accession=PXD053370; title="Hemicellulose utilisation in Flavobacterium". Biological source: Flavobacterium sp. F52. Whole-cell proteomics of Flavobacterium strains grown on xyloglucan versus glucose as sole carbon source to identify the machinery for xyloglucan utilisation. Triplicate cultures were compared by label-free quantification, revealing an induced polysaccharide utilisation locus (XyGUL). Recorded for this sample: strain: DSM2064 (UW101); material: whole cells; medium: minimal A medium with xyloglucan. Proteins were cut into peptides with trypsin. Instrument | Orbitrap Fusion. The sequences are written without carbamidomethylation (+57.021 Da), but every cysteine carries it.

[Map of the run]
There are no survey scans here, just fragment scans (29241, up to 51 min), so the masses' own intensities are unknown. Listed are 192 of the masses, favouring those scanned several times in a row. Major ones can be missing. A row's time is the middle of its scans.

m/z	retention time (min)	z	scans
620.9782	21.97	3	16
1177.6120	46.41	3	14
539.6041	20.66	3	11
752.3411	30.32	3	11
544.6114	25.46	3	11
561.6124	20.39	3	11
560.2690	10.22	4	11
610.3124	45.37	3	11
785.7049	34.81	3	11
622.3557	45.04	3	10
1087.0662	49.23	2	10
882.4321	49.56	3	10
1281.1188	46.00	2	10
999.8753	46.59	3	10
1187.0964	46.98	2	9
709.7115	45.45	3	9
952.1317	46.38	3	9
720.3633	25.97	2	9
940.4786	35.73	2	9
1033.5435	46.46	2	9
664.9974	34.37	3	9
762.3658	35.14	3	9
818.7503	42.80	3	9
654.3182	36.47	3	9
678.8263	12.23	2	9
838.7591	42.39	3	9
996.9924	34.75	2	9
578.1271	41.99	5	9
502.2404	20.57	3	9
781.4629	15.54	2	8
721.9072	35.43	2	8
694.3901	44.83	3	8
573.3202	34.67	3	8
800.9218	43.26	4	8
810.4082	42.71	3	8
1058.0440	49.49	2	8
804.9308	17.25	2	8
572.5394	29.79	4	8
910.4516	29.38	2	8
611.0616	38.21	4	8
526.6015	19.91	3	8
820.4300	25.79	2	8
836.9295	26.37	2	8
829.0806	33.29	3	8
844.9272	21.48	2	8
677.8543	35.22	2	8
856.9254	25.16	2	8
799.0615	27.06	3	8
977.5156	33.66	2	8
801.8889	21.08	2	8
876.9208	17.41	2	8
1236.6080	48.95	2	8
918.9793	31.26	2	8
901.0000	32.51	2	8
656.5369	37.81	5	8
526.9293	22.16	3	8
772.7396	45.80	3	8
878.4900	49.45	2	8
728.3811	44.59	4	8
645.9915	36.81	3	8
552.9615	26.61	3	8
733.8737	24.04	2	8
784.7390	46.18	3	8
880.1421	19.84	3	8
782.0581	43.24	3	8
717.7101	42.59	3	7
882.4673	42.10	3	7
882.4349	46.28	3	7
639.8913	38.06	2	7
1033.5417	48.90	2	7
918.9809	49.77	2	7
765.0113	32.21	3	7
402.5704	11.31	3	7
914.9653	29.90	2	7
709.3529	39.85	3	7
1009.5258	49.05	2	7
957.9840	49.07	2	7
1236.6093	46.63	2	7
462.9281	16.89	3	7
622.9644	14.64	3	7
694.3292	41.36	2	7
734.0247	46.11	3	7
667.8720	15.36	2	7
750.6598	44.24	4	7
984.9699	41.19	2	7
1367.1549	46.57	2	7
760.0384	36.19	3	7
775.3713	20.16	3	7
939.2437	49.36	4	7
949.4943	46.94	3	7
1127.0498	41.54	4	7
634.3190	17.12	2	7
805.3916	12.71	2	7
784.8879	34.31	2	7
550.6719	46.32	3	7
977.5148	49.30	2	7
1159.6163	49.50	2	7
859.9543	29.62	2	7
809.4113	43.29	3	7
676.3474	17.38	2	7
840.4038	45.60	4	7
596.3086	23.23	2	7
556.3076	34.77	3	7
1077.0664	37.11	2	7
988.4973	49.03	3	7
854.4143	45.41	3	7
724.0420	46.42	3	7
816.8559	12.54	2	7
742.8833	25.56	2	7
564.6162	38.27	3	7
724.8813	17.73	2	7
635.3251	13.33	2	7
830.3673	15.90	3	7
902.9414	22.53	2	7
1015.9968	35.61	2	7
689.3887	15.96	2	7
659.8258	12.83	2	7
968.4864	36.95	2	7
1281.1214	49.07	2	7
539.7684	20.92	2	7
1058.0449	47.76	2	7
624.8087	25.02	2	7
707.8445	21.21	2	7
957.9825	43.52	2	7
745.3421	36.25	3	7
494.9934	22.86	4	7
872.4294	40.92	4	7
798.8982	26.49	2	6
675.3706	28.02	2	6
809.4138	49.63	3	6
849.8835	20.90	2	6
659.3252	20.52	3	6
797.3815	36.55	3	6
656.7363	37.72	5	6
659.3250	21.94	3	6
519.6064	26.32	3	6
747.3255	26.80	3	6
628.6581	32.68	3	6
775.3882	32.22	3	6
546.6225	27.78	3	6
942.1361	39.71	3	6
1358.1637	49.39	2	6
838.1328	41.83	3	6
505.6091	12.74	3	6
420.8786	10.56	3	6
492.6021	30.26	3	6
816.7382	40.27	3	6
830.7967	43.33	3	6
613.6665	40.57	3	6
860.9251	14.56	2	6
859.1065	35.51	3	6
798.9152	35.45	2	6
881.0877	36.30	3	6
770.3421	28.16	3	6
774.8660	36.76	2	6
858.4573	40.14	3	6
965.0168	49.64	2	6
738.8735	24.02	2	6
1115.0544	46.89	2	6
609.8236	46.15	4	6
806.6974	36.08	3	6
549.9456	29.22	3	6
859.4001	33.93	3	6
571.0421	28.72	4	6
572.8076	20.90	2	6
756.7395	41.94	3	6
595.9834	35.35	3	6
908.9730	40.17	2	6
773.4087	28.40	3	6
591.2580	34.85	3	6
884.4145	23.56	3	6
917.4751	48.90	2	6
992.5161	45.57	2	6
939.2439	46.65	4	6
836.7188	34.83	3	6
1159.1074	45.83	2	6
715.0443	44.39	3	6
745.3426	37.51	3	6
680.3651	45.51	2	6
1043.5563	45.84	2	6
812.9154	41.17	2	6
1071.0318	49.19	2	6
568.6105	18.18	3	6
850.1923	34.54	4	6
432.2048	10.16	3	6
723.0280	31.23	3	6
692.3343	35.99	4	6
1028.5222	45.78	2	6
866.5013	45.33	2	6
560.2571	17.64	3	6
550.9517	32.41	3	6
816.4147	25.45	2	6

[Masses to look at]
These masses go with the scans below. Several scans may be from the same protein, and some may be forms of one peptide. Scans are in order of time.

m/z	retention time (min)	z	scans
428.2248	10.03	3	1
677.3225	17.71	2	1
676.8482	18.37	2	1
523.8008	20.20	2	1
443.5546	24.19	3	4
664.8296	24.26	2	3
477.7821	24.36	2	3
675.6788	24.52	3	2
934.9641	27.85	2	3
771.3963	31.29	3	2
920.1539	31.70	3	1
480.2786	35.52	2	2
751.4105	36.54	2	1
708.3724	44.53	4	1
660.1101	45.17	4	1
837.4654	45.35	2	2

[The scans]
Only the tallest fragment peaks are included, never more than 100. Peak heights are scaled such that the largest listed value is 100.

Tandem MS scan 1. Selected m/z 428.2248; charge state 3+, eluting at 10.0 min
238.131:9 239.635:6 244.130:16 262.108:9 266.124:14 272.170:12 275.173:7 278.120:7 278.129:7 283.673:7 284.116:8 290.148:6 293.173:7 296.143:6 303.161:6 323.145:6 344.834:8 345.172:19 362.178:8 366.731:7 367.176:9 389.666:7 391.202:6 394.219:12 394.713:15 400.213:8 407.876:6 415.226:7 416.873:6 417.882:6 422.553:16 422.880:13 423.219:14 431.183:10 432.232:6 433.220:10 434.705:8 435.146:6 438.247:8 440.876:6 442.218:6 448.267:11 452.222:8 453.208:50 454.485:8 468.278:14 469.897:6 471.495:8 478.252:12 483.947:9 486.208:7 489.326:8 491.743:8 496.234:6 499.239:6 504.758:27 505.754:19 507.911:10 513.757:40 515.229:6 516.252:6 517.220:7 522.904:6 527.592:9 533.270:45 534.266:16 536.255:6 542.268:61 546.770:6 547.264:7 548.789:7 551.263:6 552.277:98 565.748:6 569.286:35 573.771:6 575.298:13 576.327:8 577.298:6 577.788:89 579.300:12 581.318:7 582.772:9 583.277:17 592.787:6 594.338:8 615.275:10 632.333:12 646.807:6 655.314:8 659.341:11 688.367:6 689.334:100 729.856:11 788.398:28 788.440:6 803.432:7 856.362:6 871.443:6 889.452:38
Ions assigned: {"290.148": "y2", "453.208": "y3", "552.277": "y4", "689.334": "y5", "345.172": "y5(2+)", "788.398": "y6", "889.452": "y7", "513.757": "y8(2+)", "542.268": "y9(2+)", "577.788": "y10(2+)", "394.219": "b4", "594.338": "b6", "534.266": "y4-18", "871.443": "y7-18", "504.758": "y8-18(2+)", "533.270": "y9-18(2+)", "576.327": "b6-18", "422.553": "precursor-17(3+)", "266.124": "internal AGH"}
Top hit: KAGHTVHVYDR
Posterior probability: 99%
Also possible: none in contention

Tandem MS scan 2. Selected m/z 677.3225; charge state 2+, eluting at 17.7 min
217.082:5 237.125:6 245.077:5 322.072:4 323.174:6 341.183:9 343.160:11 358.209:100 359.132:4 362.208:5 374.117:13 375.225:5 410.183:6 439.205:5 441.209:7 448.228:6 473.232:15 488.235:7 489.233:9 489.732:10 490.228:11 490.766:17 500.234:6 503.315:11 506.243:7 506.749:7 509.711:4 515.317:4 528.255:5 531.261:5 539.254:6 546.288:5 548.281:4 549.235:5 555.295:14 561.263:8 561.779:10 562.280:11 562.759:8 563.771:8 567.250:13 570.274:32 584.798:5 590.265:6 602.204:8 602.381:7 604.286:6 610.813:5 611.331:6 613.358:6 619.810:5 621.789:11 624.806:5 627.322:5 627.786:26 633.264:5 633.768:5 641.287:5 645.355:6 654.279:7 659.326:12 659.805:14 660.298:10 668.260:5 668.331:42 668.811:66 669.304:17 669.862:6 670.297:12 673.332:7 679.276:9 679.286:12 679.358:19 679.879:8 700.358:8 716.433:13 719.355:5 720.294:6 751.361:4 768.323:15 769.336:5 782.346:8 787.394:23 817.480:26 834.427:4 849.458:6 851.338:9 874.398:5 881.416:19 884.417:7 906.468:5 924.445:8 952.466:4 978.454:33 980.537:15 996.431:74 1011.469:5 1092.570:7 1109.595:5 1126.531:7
Ions assigned: {"375.225": "y3", "503.315": "y4", "602.381": "y5", "716.433": "y6", "817.480": "y7", "980.537": "y8", "490.766": "y8(2+)", "1109.595": "y9", "555.295": "y9(2+)", "619.810": "y10(2+)", "245.077": "b2", "374.117": "b3", "851.338": "b7", "490.228": "b8(2+)", "604.286": "b10(2+)", "1092.570": "y9-17", "546.288": "y9-18(2+)", "610.813": "y10-18(2+)", "217.082": "a2", "668.331": "precursor-18(2+)", "668.811": "precursor-17(2+)"}
Top hit: DEEYTNVKLDK
Posterior probability: 90%
Also possible: none in contention
Source protein: acetyl-CoA C-acetyltransferase (SAMN02927916_2615, A0ABY0LSV9, Flavobacterium anhuiense)

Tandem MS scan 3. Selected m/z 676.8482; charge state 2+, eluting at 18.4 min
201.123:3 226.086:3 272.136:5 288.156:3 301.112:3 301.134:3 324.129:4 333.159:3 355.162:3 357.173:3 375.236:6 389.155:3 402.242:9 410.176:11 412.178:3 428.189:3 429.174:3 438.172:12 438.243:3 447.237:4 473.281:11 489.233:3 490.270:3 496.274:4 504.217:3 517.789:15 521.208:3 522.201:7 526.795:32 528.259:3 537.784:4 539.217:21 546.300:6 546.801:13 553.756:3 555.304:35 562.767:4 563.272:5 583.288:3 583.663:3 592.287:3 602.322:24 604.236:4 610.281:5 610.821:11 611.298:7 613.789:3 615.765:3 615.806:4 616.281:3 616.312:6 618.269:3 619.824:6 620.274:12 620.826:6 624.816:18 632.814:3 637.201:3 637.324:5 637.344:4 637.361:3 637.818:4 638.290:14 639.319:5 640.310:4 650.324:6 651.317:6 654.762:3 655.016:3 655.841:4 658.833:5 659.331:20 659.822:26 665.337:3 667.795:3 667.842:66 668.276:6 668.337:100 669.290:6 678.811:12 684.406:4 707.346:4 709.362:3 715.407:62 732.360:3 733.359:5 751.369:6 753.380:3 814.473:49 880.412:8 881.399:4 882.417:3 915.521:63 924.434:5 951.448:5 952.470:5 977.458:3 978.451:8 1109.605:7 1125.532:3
Ions assigned: {"402.242": "y3", "473.281": "y4", "602.322": "y5", "715.407": "y6", "814.473": "y7", "915.521": "y8", "526.795": "y9(2+)", "1109.605": "y10", "555.304": "y10(2+)", "619.824": "y11(2+)", "301.112": "b3", "438.172": "b4", "539.217": "b5", "638.290": "b6", "751.369": "b7", "880.412": "b8", "951.448": "b9", "272.136": "y2-17", "517.789": "y9-18(2+)", "546.300": "y10-18(2+)", "610.821": "y11-18(2+)", "521.208": "b5-18", "620.274": "b6-18", "733.359": "b7-18", "410.176": "a4", "667.842": "precursor-18(2+)", "668.337": "precursor-17(2+)", "201.123": "internal TV", "324.129": "internal EGH"}
Top hit: NEGHTVIEAINR
Posterior probability: 99%
Also possible: none in contention
Source protein: DUF1572 domain-containing protein (SAMN02927916_1441, A0ABY0LI00, Flavobacterium anhuiense)

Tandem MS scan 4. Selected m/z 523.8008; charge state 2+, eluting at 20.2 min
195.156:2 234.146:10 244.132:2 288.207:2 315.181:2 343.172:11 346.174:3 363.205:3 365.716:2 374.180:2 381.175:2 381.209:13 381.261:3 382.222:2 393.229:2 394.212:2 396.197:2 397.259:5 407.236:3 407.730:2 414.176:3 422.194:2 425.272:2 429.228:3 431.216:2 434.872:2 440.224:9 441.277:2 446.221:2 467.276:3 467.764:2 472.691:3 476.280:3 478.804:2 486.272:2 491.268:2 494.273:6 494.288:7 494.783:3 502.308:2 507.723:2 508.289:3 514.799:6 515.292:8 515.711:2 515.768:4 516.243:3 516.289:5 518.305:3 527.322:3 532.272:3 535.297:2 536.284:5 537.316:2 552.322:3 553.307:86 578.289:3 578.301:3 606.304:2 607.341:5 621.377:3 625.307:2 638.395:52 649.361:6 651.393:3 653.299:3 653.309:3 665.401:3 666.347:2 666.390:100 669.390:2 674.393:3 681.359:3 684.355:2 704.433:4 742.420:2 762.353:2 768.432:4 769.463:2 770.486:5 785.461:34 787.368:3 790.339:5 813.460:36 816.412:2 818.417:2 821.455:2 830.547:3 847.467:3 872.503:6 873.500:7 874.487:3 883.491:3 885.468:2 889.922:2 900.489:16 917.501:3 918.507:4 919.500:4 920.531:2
Ions assigned: {"234.146": "y2", "381.209": "y3", "494.288": "y4", "704.433": "y6", "343.172": "b3", "440.224": "b4", "553.307": "b5", "666.390": "b6", "813.460": "b7", "407.236": "b7(2+)", "900.489": "b8", "363.205": "y3-18", "476.280": "y4-18", "535.297": "b5-18", "536.284": "b5-17", "649.361": "b6-17", "315.181": "a3", "638.395": "a6", "785.461": "a7", "514.799": "precursor-18(2+)", "515.292": "precursor-17(2+)"}
Top hit: RGEPIIFSK
Posterior probability: 99%
Also possible: none in contention
Source protein: acetyl-CoA C-acetyltransferase (SAMN02927916_2615, A0ABY0LSV9, Flavobacterium anhuiense)

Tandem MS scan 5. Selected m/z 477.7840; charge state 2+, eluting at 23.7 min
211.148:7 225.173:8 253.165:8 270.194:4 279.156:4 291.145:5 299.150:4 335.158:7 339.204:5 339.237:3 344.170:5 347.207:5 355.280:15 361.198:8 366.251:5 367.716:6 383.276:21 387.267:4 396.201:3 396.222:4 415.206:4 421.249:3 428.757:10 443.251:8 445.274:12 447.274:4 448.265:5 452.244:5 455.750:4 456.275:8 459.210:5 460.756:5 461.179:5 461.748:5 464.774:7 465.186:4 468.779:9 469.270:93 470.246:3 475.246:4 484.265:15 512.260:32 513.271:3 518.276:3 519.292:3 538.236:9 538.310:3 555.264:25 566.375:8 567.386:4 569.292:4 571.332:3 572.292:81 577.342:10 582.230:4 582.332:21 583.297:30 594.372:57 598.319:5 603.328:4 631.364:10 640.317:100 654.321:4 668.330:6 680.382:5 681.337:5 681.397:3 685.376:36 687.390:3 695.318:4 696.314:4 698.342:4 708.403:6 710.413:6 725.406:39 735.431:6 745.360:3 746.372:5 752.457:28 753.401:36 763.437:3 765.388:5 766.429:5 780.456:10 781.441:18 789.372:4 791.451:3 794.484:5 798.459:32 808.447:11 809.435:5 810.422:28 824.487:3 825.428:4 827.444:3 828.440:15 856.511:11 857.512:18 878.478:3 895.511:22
Ions assigned: {"361.198": "y2", "475.246": "y3", "572.292": "y4", "685.376": "y5", "798.459": "y6", "270.194": "b2", "383.276": "b3", "594.372": "b5", "780.456": "b6", "344.170": "y2-17", "555.264": "y4-17", "781.441": "y6-17", "253.165": "b2-17", "366.251": "b3-17", "577.342": "b5-17", "763.437": "b6-17", "355.280": "a3", "566.375": "a5", "752.457": "a6", "468.779": "precursor-18(2+)", "469.270": "precursor-17(2+)"}
Top hit: RLIPNWR
Posterior probability: 99%
Also possible: none in contention

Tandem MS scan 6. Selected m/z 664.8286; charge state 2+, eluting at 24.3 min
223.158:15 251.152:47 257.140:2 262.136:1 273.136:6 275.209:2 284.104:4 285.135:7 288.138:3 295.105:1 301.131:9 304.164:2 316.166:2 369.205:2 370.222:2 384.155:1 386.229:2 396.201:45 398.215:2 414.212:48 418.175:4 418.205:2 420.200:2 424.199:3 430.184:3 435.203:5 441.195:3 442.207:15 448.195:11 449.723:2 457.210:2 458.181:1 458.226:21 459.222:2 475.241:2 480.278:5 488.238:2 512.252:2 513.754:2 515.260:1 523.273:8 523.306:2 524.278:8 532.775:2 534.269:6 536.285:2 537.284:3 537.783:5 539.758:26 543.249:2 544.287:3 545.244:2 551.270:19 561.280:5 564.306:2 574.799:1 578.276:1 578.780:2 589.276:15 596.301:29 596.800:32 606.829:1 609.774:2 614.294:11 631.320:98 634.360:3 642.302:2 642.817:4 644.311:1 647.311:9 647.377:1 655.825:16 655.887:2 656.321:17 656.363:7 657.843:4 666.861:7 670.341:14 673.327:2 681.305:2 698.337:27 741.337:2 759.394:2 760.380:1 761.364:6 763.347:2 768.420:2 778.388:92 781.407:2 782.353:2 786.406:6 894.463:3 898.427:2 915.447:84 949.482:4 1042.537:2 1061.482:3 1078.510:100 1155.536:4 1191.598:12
Ions assigned: {"304.164": "y2", "435.203": "y3", "534.269": "y4", "631.320": "y5", "316.166": "y5(2+)", "778.388": "y6", "915.447": "y7", "458.226": "y7(2+)", "1078.510": "y8", "539.758": "y8(2+)", "1191.598": "y9", "596.301": "y9(2+)", "251.152": "b2", "414.212": "b3", "551.270": "b4", "698.337": "b5", "894.463": "b7", "418.175": "y3-17", "614.294": "y5-17", "760.380": "y6-18", "761.364": "y6-17", "898.427": "y7-17", "1061.482": "y8-17", "396.201": "b3-18", "223.158": "a2", "523.273": "a4", "670.341": "a5", "655.825": "precursor-18(2+)", "656.321": "precursor-17(2+)", "257.140": "internal HF-28", "273.136": "internal YH-28", "285.135": "internal HF", "301.131": "internal YH", "448.195": "internal YHF", "457.210": "internal PVME", "561.280": "internal LYHF", "596.800": "y9(2+)+i"}
Top hit: HLYHFPVMER
Posterior probability: 99%
Also possible: none in contention

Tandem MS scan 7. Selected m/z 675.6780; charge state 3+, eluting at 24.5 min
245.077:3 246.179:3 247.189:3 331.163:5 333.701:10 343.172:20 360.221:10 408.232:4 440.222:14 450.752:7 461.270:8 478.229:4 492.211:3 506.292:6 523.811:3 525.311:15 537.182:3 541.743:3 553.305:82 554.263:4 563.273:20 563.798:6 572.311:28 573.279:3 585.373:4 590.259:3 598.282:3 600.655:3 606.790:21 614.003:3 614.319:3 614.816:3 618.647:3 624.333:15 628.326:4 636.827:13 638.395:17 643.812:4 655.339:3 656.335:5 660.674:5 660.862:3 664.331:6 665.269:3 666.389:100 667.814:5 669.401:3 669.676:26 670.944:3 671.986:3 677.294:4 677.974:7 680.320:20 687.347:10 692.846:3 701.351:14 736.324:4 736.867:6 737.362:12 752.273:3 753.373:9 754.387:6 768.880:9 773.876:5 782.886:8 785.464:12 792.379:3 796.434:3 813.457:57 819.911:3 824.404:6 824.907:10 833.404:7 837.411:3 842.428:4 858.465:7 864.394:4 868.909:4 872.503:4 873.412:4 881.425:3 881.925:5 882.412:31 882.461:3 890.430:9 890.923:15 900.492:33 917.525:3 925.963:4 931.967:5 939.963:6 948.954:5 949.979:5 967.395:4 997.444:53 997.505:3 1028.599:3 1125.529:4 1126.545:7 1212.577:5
Compared with scan 4, this peptide measures about 978.43 Da heavier. The peaks in common include that scan's b3, b4, b5, b6, b7 and b8. Moved by the same mass: that scan's y2 to 1212.577 (y10 here).
Ions assigned: {"246.179": "y2", "360.221": "y3", "461.270": "y4", "624.333": "y5", "753.373": "y6", "882.412": "y7", "997.444": "y8", "1125.529": "y9", "563.273": "y9(2+)", "1212.577": "y10", "606.790": "y10(2+)", "680.320": "y11(2+)", "736.867": "y12(2+)", "343.172": "b3", "440.222": "b4", "553.305": "b5", "666.389": "b6", "333.701": "b6(2+)", "813.457": "b7", "900.492": "b8", "450.752": "b8(2+)", "1028.599": "b9", "572.311": "b10(2+)", "636.827": "b11(2+)", "701.351": "b12(2+)", "782.886": "b13(2+)", "833.404": "b14(2+)", "890.430": "b15(2+)", "939.963": "b16(2+)", "864.394": "y7-18", "554.263": "y9-18(2+)", "598.282": "y10-17(2+)", "925.963": "y16-18(2+)", "796.434": "b7-17", "506.292": "b9-17(2+)", "563.798": "b10-17(2+)", "628.326": "b11-17(2+)", "692.846": "b12-17(2+)", "773.876": "b13-18(2+)", "824.404": "b14-18(2+)", "824.907": "b14-17(2+)", "881.425": "b15-18(2+)", "881.925": "b15-17(2+)", "525.311": "a5", "638.395": "a6", "785.464": "a7", "669.676": "precursor-18(3+)", "245.077": "internal DE", "331.163": "internal SKD", "478.229": "internal FSKD", "537.182": "internal DEEY"}
Top hit: RGEPIIFSKDEEYTNVK
Posterior probability: 99%
Also possible: none in contention
Source protein: acetyl-CoA C-acetyltransferase (SAMN02927916_2615, A0ABY0LSV9, Flavobacterium anhuiense)

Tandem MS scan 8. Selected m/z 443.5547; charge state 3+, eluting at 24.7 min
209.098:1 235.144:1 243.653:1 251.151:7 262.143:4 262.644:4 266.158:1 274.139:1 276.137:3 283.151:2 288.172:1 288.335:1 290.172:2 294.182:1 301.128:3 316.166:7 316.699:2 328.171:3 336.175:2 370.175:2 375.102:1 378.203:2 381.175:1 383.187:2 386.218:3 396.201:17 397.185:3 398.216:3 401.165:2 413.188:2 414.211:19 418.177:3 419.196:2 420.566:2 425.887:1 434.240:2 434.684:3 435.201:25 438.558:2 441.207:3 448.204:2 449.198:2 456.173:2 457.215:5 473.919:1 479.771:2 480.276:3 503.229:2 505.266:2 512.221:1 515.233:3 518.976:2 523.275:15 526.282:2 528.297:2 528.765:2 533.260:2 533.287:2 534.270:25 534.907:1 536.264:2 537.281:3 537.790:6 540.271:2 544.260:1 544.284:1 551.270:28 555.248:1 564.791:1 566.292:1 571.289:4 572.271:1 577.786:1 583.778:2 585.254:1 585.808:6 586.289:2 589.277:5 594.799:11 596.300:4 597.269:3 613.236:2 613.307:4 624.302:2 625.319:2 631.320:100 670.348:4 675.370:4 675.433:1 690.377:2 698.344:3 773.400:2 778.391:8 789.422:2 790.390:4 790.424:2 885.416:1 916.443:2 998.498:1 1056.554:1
The same neutral mass as scan 6, in a different charge state and at about the same time. Recurring here: scan 6's b4, b5, y3, y4, y5, y5(2+), y6 and y9(2+).
Ions assigned: {"435.201": "y3", "534.270": "y4", "631.320": "y5", "316.166": "y5(2+)", "778.391": "y6", "596.300": "y9(2+)", "251.151": "b2", "414.211": "b3", "551.270": "b4", "276.137": "b4(2+)", "698.344": "b5", "577.786": "b9(2+)", "418.177": "y3-17", "209.098": "y3-18(2+)", "613.307": "y5-18", "396.201": "b3-18", "533.260": "b4-18", "386.218": "a3", "523.275": "a4", "670.348": "a5", "301.128": "internal YH", "328.171": "internal PVM"}
Top hit: HLYHFPVMER
Posterior probability: 99%
Also possible: none in contention

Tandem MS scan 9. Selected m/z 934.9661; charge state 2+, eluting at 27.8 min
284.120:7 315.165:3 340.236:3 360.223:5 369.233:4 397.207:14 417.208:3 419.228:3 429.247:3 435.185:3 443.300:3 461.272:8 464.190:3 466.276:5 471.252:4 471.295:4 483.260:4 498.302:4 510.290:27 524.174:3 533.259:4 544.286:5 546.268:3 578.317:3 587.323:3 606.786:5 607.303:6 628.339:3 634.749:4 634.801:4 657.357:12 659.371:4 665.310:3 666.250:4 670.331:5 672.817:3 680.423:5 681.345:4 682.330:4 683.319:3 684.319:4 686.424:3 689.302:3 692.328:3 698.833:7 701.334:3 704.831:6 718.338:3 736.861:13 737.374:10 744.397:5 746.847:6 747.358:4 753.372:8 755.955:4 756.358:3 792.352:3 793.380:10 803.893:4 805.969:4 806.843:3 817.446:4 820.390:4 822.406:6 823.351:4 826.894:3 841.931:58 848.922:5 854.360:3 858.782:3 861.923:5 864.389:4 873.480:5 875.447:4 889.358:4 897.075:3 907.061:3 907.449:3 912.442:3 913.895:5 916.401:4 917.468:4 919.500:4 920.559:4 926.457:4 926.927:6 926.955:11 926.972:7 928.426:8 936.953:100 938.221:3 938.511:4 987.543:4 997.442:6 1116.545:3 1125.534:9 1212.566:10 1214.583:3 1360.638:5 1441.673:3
Compared with scan 7, the neutral mass is about 156.09 Da lighter. Shared peaks include that scan's y3, y4, y6, y8, y9, y10, y10(2+) and y12(2+). Moved by the same mass: scan 7's b4 to 284.120 (b3 here), b5 to 397.207 (b4 here), b6 to 510.290 (b5 here), b7 to 657.357 (b6 here), b8 to 744.397 (b7 here).
Ions assigned: {"360.223": "y3", "461.272": "y4", "753.372": "y6", "997.442": "y8", "1125.534": "y9", "1212.566": "y10", "606.786": "y10(2+)", "736.861": "y12(2+)", "841.931": "y14(2+)", "284.120": "b3", "397.207": "b4", "510.290": "b5", "657.357": "b6", "744.397": "b7", "1116.545": "b10", "704.831": "b12(2+)", "607.303": "y5-17", "746.847": "b13-17(2+)", "926.457": "precursor-17(2+)", "315.165": "internal TNV", "471.295": "internal PIIF", "686.424": "internal PIIFSK"}
Top hit: GEPIIFSKDEEYTNVK
Posterior probability: 99%
Also possible: none in contention
Source protein: acetyl-CoA C-acetyltransferase (SAMN02927916_2615, A0ABY0LSV9, Flavobacterium anhuiense)

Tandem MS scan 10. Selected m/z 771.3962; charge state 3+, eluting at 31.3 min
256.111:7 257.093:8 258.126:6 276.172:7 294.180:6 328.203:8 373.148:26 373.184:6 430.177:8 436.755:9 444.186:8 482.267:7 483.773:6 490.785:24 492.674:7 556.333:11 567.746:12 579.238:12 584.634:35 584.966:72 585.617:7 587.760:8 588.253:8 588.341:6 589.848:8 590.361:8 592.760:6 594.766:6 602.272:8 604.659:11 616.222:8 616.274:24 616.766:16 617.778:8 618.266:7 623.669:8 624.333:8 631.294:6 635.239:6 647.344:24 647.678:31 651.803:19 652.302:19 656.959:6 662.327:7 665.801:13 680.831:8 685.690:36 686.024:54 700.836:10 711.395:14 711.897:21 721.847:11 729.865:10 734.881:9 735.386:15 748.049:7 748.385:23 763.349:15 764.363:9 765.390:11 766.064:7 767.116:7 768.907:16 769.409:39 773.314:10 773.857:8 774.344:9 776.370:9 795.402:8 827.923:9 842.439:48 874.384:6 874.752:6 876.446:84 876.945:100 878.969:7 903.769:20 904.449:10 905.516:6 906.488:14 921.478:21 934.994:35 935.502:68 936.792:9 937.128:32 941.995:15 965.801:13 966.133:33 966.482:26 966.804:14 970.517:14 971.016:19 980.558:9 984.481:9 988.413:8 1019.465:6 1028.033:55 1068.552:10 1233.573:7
Ions assigned: {"556.333": "y4", "328.203": "y5(2+)", "980.558": "y8", "490.785": "y8(2+)", "589.848": "y10(2+)", "711.395": "y12(2+)", "768.907": "y13(2+)", "842.439": "y14(2+)", "906.488": "y15(2+)", "934.994": "y16(2+)", "970.517": "y17(2+)", "647.344": "y17(3+)", "1028.033": "y18(2+)", "685.690": "y18(3+)", "258.126": "b2", "373.148": "b3", "444.186": "b4", "776.370": "b7", "567.746": "b10(2+)", "482.267": "y8-17(2+)", "874.384": "b8-17", "988.413": "b9-17", "765.390": "precursor-18(3+)", "647.678": "y17(3+)+i", "686.024": "y18(3+)+i", "711.897": "y12(2+)+i", "935.502": "y16(2+)+i", "971.016": "y17(2+)+i"}
Top hit: AWDAGKFDNEVVPVEVPQRR
Posterior probability: 99%
Also possible: none in contention
Source protein: acetyl-CoA C-acetyltransferase (SAMN02927916_2615, A0ABY0LSV9, Flavobacterium anhuiense)

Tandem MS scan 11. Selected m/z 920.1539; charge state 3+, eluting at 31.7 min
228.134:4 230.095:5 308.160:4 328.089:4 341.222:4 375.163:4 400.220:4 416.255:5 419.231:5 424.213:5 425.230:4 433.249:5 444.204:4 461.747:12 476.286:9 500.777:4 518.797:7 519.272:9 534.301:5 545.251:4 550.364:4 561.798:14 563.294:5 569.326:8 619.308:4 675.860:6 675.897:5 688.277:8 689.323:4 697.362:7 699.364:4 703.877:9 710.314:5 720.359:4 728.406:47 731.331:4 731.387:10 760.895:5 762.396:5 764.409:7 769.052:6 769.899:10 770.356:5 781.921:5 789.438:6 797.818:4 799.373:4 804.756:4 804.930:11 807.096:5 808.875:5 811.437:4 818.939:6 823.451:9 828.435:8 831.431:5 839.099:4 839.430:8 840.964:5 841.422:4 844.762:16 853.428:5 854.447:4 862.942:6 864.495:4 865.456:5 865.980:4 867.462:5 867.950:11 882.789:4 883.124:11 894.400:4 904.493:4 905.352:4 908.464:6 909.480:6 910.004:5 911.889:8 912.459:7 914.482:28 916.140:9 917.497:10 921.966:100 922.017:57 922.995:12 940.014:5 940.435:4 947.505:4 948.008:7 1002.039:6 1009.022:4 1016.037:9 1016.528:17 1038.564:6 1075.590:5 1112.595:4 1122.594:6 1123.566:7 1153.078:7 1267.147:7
Ions assigned: {"728.406": "y8", "865.456": "y9", "461.747": "y10(2+)", "1122.594": "y12", "561.798": "y12(2+)", "703.877": "y16(2+)", "760.895": "y17(2+)", "867.462": "y19(2+)", "1038.564": "y22(2+)", "1153.078": "y24(2+)", "341.222": "b3", "569.326": "b5", "818.939": "b16(2+)", "947.505": "b19(2+)", "1016.037": "b20(2+)", "904.493": "y10-18", "908.464": "y20-17(2+)", "909.480": "b8-17", "910.004": "b18-18(2+)", "1112.595": "b22-17(2+)", "914.482": "precursor-17(3+)", "228.134": "internal GAV", "948.008": "b19(2+)+i"}
Top hit: ILNLDNDKVNVNGGAVSLGHPLGASGAR
Posterior probability: 90%
Also possible: none in contention
Source protein: acetyl-CoA C-acetyltransferase (SAMN02927916_2615, A0ABY0LSV9, Flavobacterium anhuiense)

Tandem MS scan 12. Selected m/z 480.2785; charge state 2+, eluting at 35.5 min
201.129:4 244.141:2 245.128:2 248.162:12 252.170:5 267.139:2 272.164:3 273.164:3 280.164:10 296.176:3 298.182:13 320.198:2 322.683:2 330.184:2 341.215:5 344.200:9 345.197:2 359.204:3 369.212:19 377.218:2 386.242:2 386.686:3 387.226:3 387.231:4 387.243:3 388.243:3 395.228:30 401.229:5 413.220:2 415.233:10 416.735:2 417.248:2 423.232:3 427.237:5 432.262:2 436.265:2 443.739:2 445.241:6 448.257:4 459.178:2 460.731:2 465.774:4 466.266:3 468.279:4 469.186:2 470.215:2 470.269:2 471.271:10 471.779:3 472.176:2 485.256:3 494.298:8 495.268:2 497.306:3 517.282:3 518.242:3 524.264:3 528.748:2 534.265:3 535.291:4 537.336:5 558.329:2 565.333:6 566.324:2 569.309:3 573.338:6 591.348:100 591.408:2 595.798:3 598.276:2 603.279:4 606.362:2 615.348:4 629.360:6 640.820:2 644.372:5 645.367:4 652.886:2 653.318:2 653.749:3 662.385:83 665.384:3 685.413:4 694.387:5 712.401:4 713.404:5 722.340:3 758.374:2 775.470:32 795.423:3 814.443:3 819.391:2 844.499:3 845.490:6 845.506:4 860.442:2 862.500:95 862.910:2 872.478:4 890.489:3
Ions assigned: {"248.162": "y2", "395.228": "y3", "494.298": "y4", "591.348": "y5", "296.176": "y5(2+)", "662.385": "y6", "775.470": "y7", "862.500": "y8", "369.212": "b4", "466.266": "b5", "565.333": "b6", "712.401": "b7", "377.218": "y3-18", "573.338": "y5-18", "644.372": "y6-18", "844.499": "y8-18", "280.164": "b3-18", "448.257": "b5-18", "694.387": "b7-18", "341.215": "a4", "537.336": "a6", "471.271": "precursor-18(2+)", "415.233": "internal APVF", "445.241": "internal PVFT"}
Top hit: PSLAPVFTK
Posterior probability: 99%
Also possible: none in contention
Source protein: acetyl-CoA C-acetyltransferase (SAMN02927916_2615, A0ABY0LSV9, Flavobacterium anhuiense)

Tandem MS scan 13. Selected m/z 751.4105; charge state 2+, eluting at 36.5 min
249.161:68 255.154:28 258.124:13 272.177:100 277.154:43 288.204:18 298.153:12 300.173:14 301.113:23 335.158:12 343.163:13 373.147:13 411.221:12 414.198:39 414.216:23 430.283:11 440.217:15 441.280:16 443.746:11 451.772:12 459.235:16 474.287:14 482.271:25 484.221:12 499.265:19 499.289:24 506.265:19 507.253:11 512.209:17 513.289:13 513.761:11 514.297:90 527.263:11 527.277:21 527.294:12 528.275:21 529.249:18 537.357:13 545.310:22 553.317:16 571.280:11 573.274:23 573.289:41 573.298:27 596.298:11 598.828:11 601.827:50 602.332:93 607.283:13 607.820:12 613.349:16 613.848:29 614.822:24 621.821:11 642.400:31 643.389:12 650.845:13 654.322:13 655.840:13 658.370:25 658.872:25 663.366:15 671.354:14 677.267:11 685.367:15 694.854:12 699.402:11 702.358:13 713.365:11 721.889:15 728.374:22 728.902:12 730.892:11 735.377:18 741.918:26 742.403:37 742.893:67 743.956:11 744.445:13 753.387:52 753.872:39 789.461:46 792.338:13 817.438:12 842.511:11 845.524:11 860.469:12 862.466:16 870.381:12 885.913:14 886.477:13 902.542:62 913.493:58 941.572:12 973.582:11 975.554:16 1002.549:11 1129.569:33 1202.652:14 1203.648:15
Ions assigned: {"288.204": "y2", "514.297": "y4", "642.400": "y5", "789.461": "y6", "902.542": "y7", "451.772": "y7(2+)", "973.582": "y8", "1202.652": "y10", "601.827": "y10(2+)", "658.370": "y11(2+)", "300.173": "b2", "414.216": "b3", "529.249": "b4", "713.365": "b6", "607.820": "b10(2+)", "512.209": "b4-17", "655.840": "b11-17(2+)", "272.177": "a2", "685.367": "a6", "742.403": "precursor-18(2+)", "742.893": "precursor-17(2+)", "301.113": "internal NDA", "343.163": "internal IND", "414.198": "internal INDA", "658.872": "y11(2+)+i", "1203.648": "y10+i"}
Top hit: WINDALFKPEIR
Posterior probability: 99%
Also possible: none in contention

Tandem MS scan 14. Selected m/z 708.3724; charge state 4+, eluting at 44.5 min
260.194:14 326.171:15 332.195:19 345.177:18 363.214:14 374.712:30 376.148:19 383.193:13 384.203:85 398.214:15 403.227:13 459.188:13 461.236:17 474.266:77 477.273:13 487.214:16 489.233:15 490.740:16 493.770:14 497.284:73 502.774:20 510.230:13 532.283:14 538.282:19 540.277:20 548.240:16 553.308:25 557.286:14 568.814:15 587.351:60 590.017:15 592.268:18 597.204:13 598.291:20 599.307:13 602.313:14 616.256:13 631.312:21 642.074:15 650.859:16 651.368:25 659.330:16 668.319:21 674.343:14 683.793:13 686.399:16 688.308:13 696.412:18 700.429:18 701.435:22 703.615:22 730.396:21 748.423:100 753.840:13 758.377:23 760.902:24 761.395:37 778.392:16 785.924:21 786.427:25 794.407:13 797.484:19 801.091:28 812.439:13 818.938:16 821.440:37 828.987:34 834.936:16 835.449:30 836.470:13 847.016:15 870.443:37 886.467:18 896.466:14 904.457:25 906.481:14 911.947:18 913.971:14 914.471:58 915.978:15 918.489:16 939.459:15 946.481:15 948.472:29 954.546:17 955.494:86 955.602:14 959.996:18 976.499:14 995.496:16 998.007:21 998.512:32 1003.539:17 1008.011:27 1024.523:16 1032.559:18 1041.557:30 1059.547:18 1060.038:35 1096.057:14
Ions assigned: no ion series assigned
Top hit: unassigned

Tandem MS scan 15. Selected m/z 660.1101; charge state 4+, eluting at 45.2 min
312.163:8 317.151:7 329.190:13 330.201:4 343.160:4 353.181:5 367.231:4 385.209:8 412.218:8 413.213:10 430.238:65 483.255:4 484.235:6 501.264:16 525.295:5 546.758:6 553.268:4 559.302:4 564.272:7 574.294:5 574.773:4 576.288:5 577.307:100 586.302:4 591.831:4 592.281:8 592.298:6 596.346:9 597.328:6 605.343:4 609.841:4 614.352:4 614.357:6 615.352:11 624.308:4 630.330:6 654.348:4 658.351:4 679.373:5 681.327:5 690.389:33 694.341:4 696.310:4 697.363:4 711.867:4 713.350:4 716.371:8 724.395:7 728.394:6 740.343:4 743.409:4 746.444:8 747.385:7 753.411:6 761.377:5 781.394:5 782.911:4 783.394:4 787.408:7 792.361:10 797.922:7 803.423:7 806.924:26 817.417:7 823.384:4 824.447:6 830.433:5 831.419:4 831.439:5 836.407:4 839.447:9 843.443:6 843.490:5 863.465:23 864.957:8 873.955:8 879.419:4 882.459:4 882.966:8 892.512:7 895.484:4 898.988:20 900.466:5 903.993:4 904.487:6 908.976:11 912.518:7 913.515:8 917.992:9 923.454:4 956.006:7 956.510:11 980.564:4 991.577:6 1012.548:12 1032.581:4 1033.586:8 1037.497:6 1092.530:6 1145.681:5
Ions assigned: {"329.190": "y3", "430.238": "y4", "577.307": "y5", "690.389": "y6", "1032.581": "y10", "1145.681": "y11", "806.924": "y15(2+)", "863.465": "y16(2+)", "898.988": "y17(2+)", "956.006": "y18(2+)", "1012.548": "y19(2+)", "501.264": "b5", "614.352": "b6", "912.518": "b9", "803.423": "b15(2+)", "882.459": "b17(2+)", "917.992": "b18(2+)", "312.163": "y3-17", "413.213": "y4-17", "559.302": "y5-18", "797.922": "y15-18(2+)", "483.255": "b5-18", "484.235": "b5-17", "596.346": "b6-18", "597.328": "b6-17", "824.447": "b8-17", "895.484": "b9-17", "830.433": "b16-17(2+)", "873.955": "b17-17(2+)", "908.976": "b18-18(2+)", "882.966": "b17(2+)+i", "956.510": "y18(2+)+i"}
Top hit: AITNTLLNAIESNHLASALLFTGPR
Posterior probability: 99%
Also possible: none in contention

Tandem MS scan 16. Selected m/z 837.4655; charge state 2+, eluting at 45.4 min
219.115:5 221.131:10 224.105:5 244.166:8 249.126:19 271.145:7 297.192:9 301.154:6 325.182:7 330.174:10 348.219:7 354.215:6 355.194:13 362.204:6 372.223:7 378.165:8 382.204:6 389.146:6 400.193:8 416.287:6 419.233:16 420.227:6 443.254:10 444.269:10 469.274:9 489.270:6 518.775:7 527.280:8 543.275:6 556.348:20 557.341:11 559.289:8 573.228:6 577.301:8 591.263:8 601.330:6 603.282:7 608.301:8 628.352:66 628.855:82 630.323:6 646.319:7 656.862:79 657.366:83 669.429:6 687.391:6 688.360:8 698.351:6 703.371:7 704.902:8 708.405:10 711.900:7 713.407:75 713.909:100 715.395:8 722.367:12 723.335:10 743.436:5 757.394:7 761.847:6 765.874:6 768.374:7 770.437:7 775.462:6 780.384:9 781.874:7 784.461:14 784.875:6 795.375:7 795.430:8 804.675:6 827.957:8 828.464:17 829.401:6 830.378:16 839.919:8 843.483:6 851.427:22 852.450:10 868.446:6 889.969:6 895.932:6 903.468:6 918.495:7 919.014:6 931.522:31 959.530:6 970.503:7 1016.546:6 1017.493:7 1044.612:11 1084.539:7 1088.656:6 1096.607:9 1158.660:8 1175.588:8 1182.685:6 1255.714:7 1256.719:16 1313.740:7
Ions assigned: {"244.166": "y2", "372.223": "y3", "443.254": "y4", "556.348": "y5", "669.429": "y6", "784.461": "y7", "931.522": "y8", "1044.612": "y9", "1158.660": "y11", "1255.714": "y12", "628.352": "y12(2+)", "656.862": "y13(2+)", "713.407": "y14(2+)", "249.126": "b2", "362.204": "b3", "419.233": "b4", "630.323": "b7", "354.215": "y3-18", "355.194": "y3-17", "704.902": "y14-17(2+)", "221.131": "a2", "828.464": "precursor-18(2+)", "489.270": "internal LFDI", "628.855": "y12(2+)+i", "657.366": "y13(2+)+i", "713.909": "y14(2+)+i"}
Top hit: TFIGPGGLFDILAQPK
Posterior probability: 99%
Also possible: none in contention

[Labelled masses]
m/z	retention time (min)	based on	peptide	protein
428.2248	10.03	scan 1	KAGHTVHVYDR	-
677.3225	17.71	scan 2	DEEYTNVKLDK	acetyl-CoA C-acetyltransferase (A0ABY0LSV9)
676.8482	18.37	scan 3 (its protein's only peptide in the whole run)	NEGHTVIEAINR	DUF1572 domain-containing protein (A0ABY0LI00) (rests on one peptide)
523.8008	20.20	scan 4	RGEPIIFSK	acetyl-CoA C-acetyltransferase (A0ABY0LSV9)
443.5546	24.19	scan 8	HLYHFPVMER	-
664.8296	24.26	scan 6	HLYHFPVMER	-
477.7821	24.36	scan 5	RLIPNWR	-
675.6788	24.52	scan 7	RGEPIIFSKDEEYTNVK	acetyl-CoA C-acetyltransferase (A0ABY0LSV9)
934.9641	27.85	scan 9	GEPIIFSKDEEYTNVK	acetyl-CoA C-acetyltransferase (A0ABY0LSV9)
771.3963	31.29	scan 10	AWDAGKFDNEVVPVEVPQRR	acetyl-CoA C-acetyltransferase (A0ABY0LSV9)
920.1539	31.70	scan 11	ILNLDNDKVNVNGGAVSLGHPLGASGAR	acetyl-CoA C-acetyltransferase (A0ABY0LSV9)
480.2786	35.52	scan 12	PSLAPVFTK	acetyl-CoA C-acetyltransferase (A0ABY0LSV9)
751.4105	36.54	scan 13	WINDALFKPEIR	-
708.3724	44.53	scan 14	no label	-
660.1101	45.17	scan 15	AITNTLLNAIESNHLASALLFTGPR	-
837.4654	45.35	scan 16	TFIGPGGLFDILAQPK	-

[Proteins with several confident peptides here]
- Scans 2, 4, 7, 9, 10, 11 and 12: 7 peptides of acetyl-CoA C-acetyltransferase (SAMN02927916_2615, A0ABY0LSV9, Flavobacterium anhuiense). These scans cover residues 189-227, 229-237 and 329-356 of its 392 residues.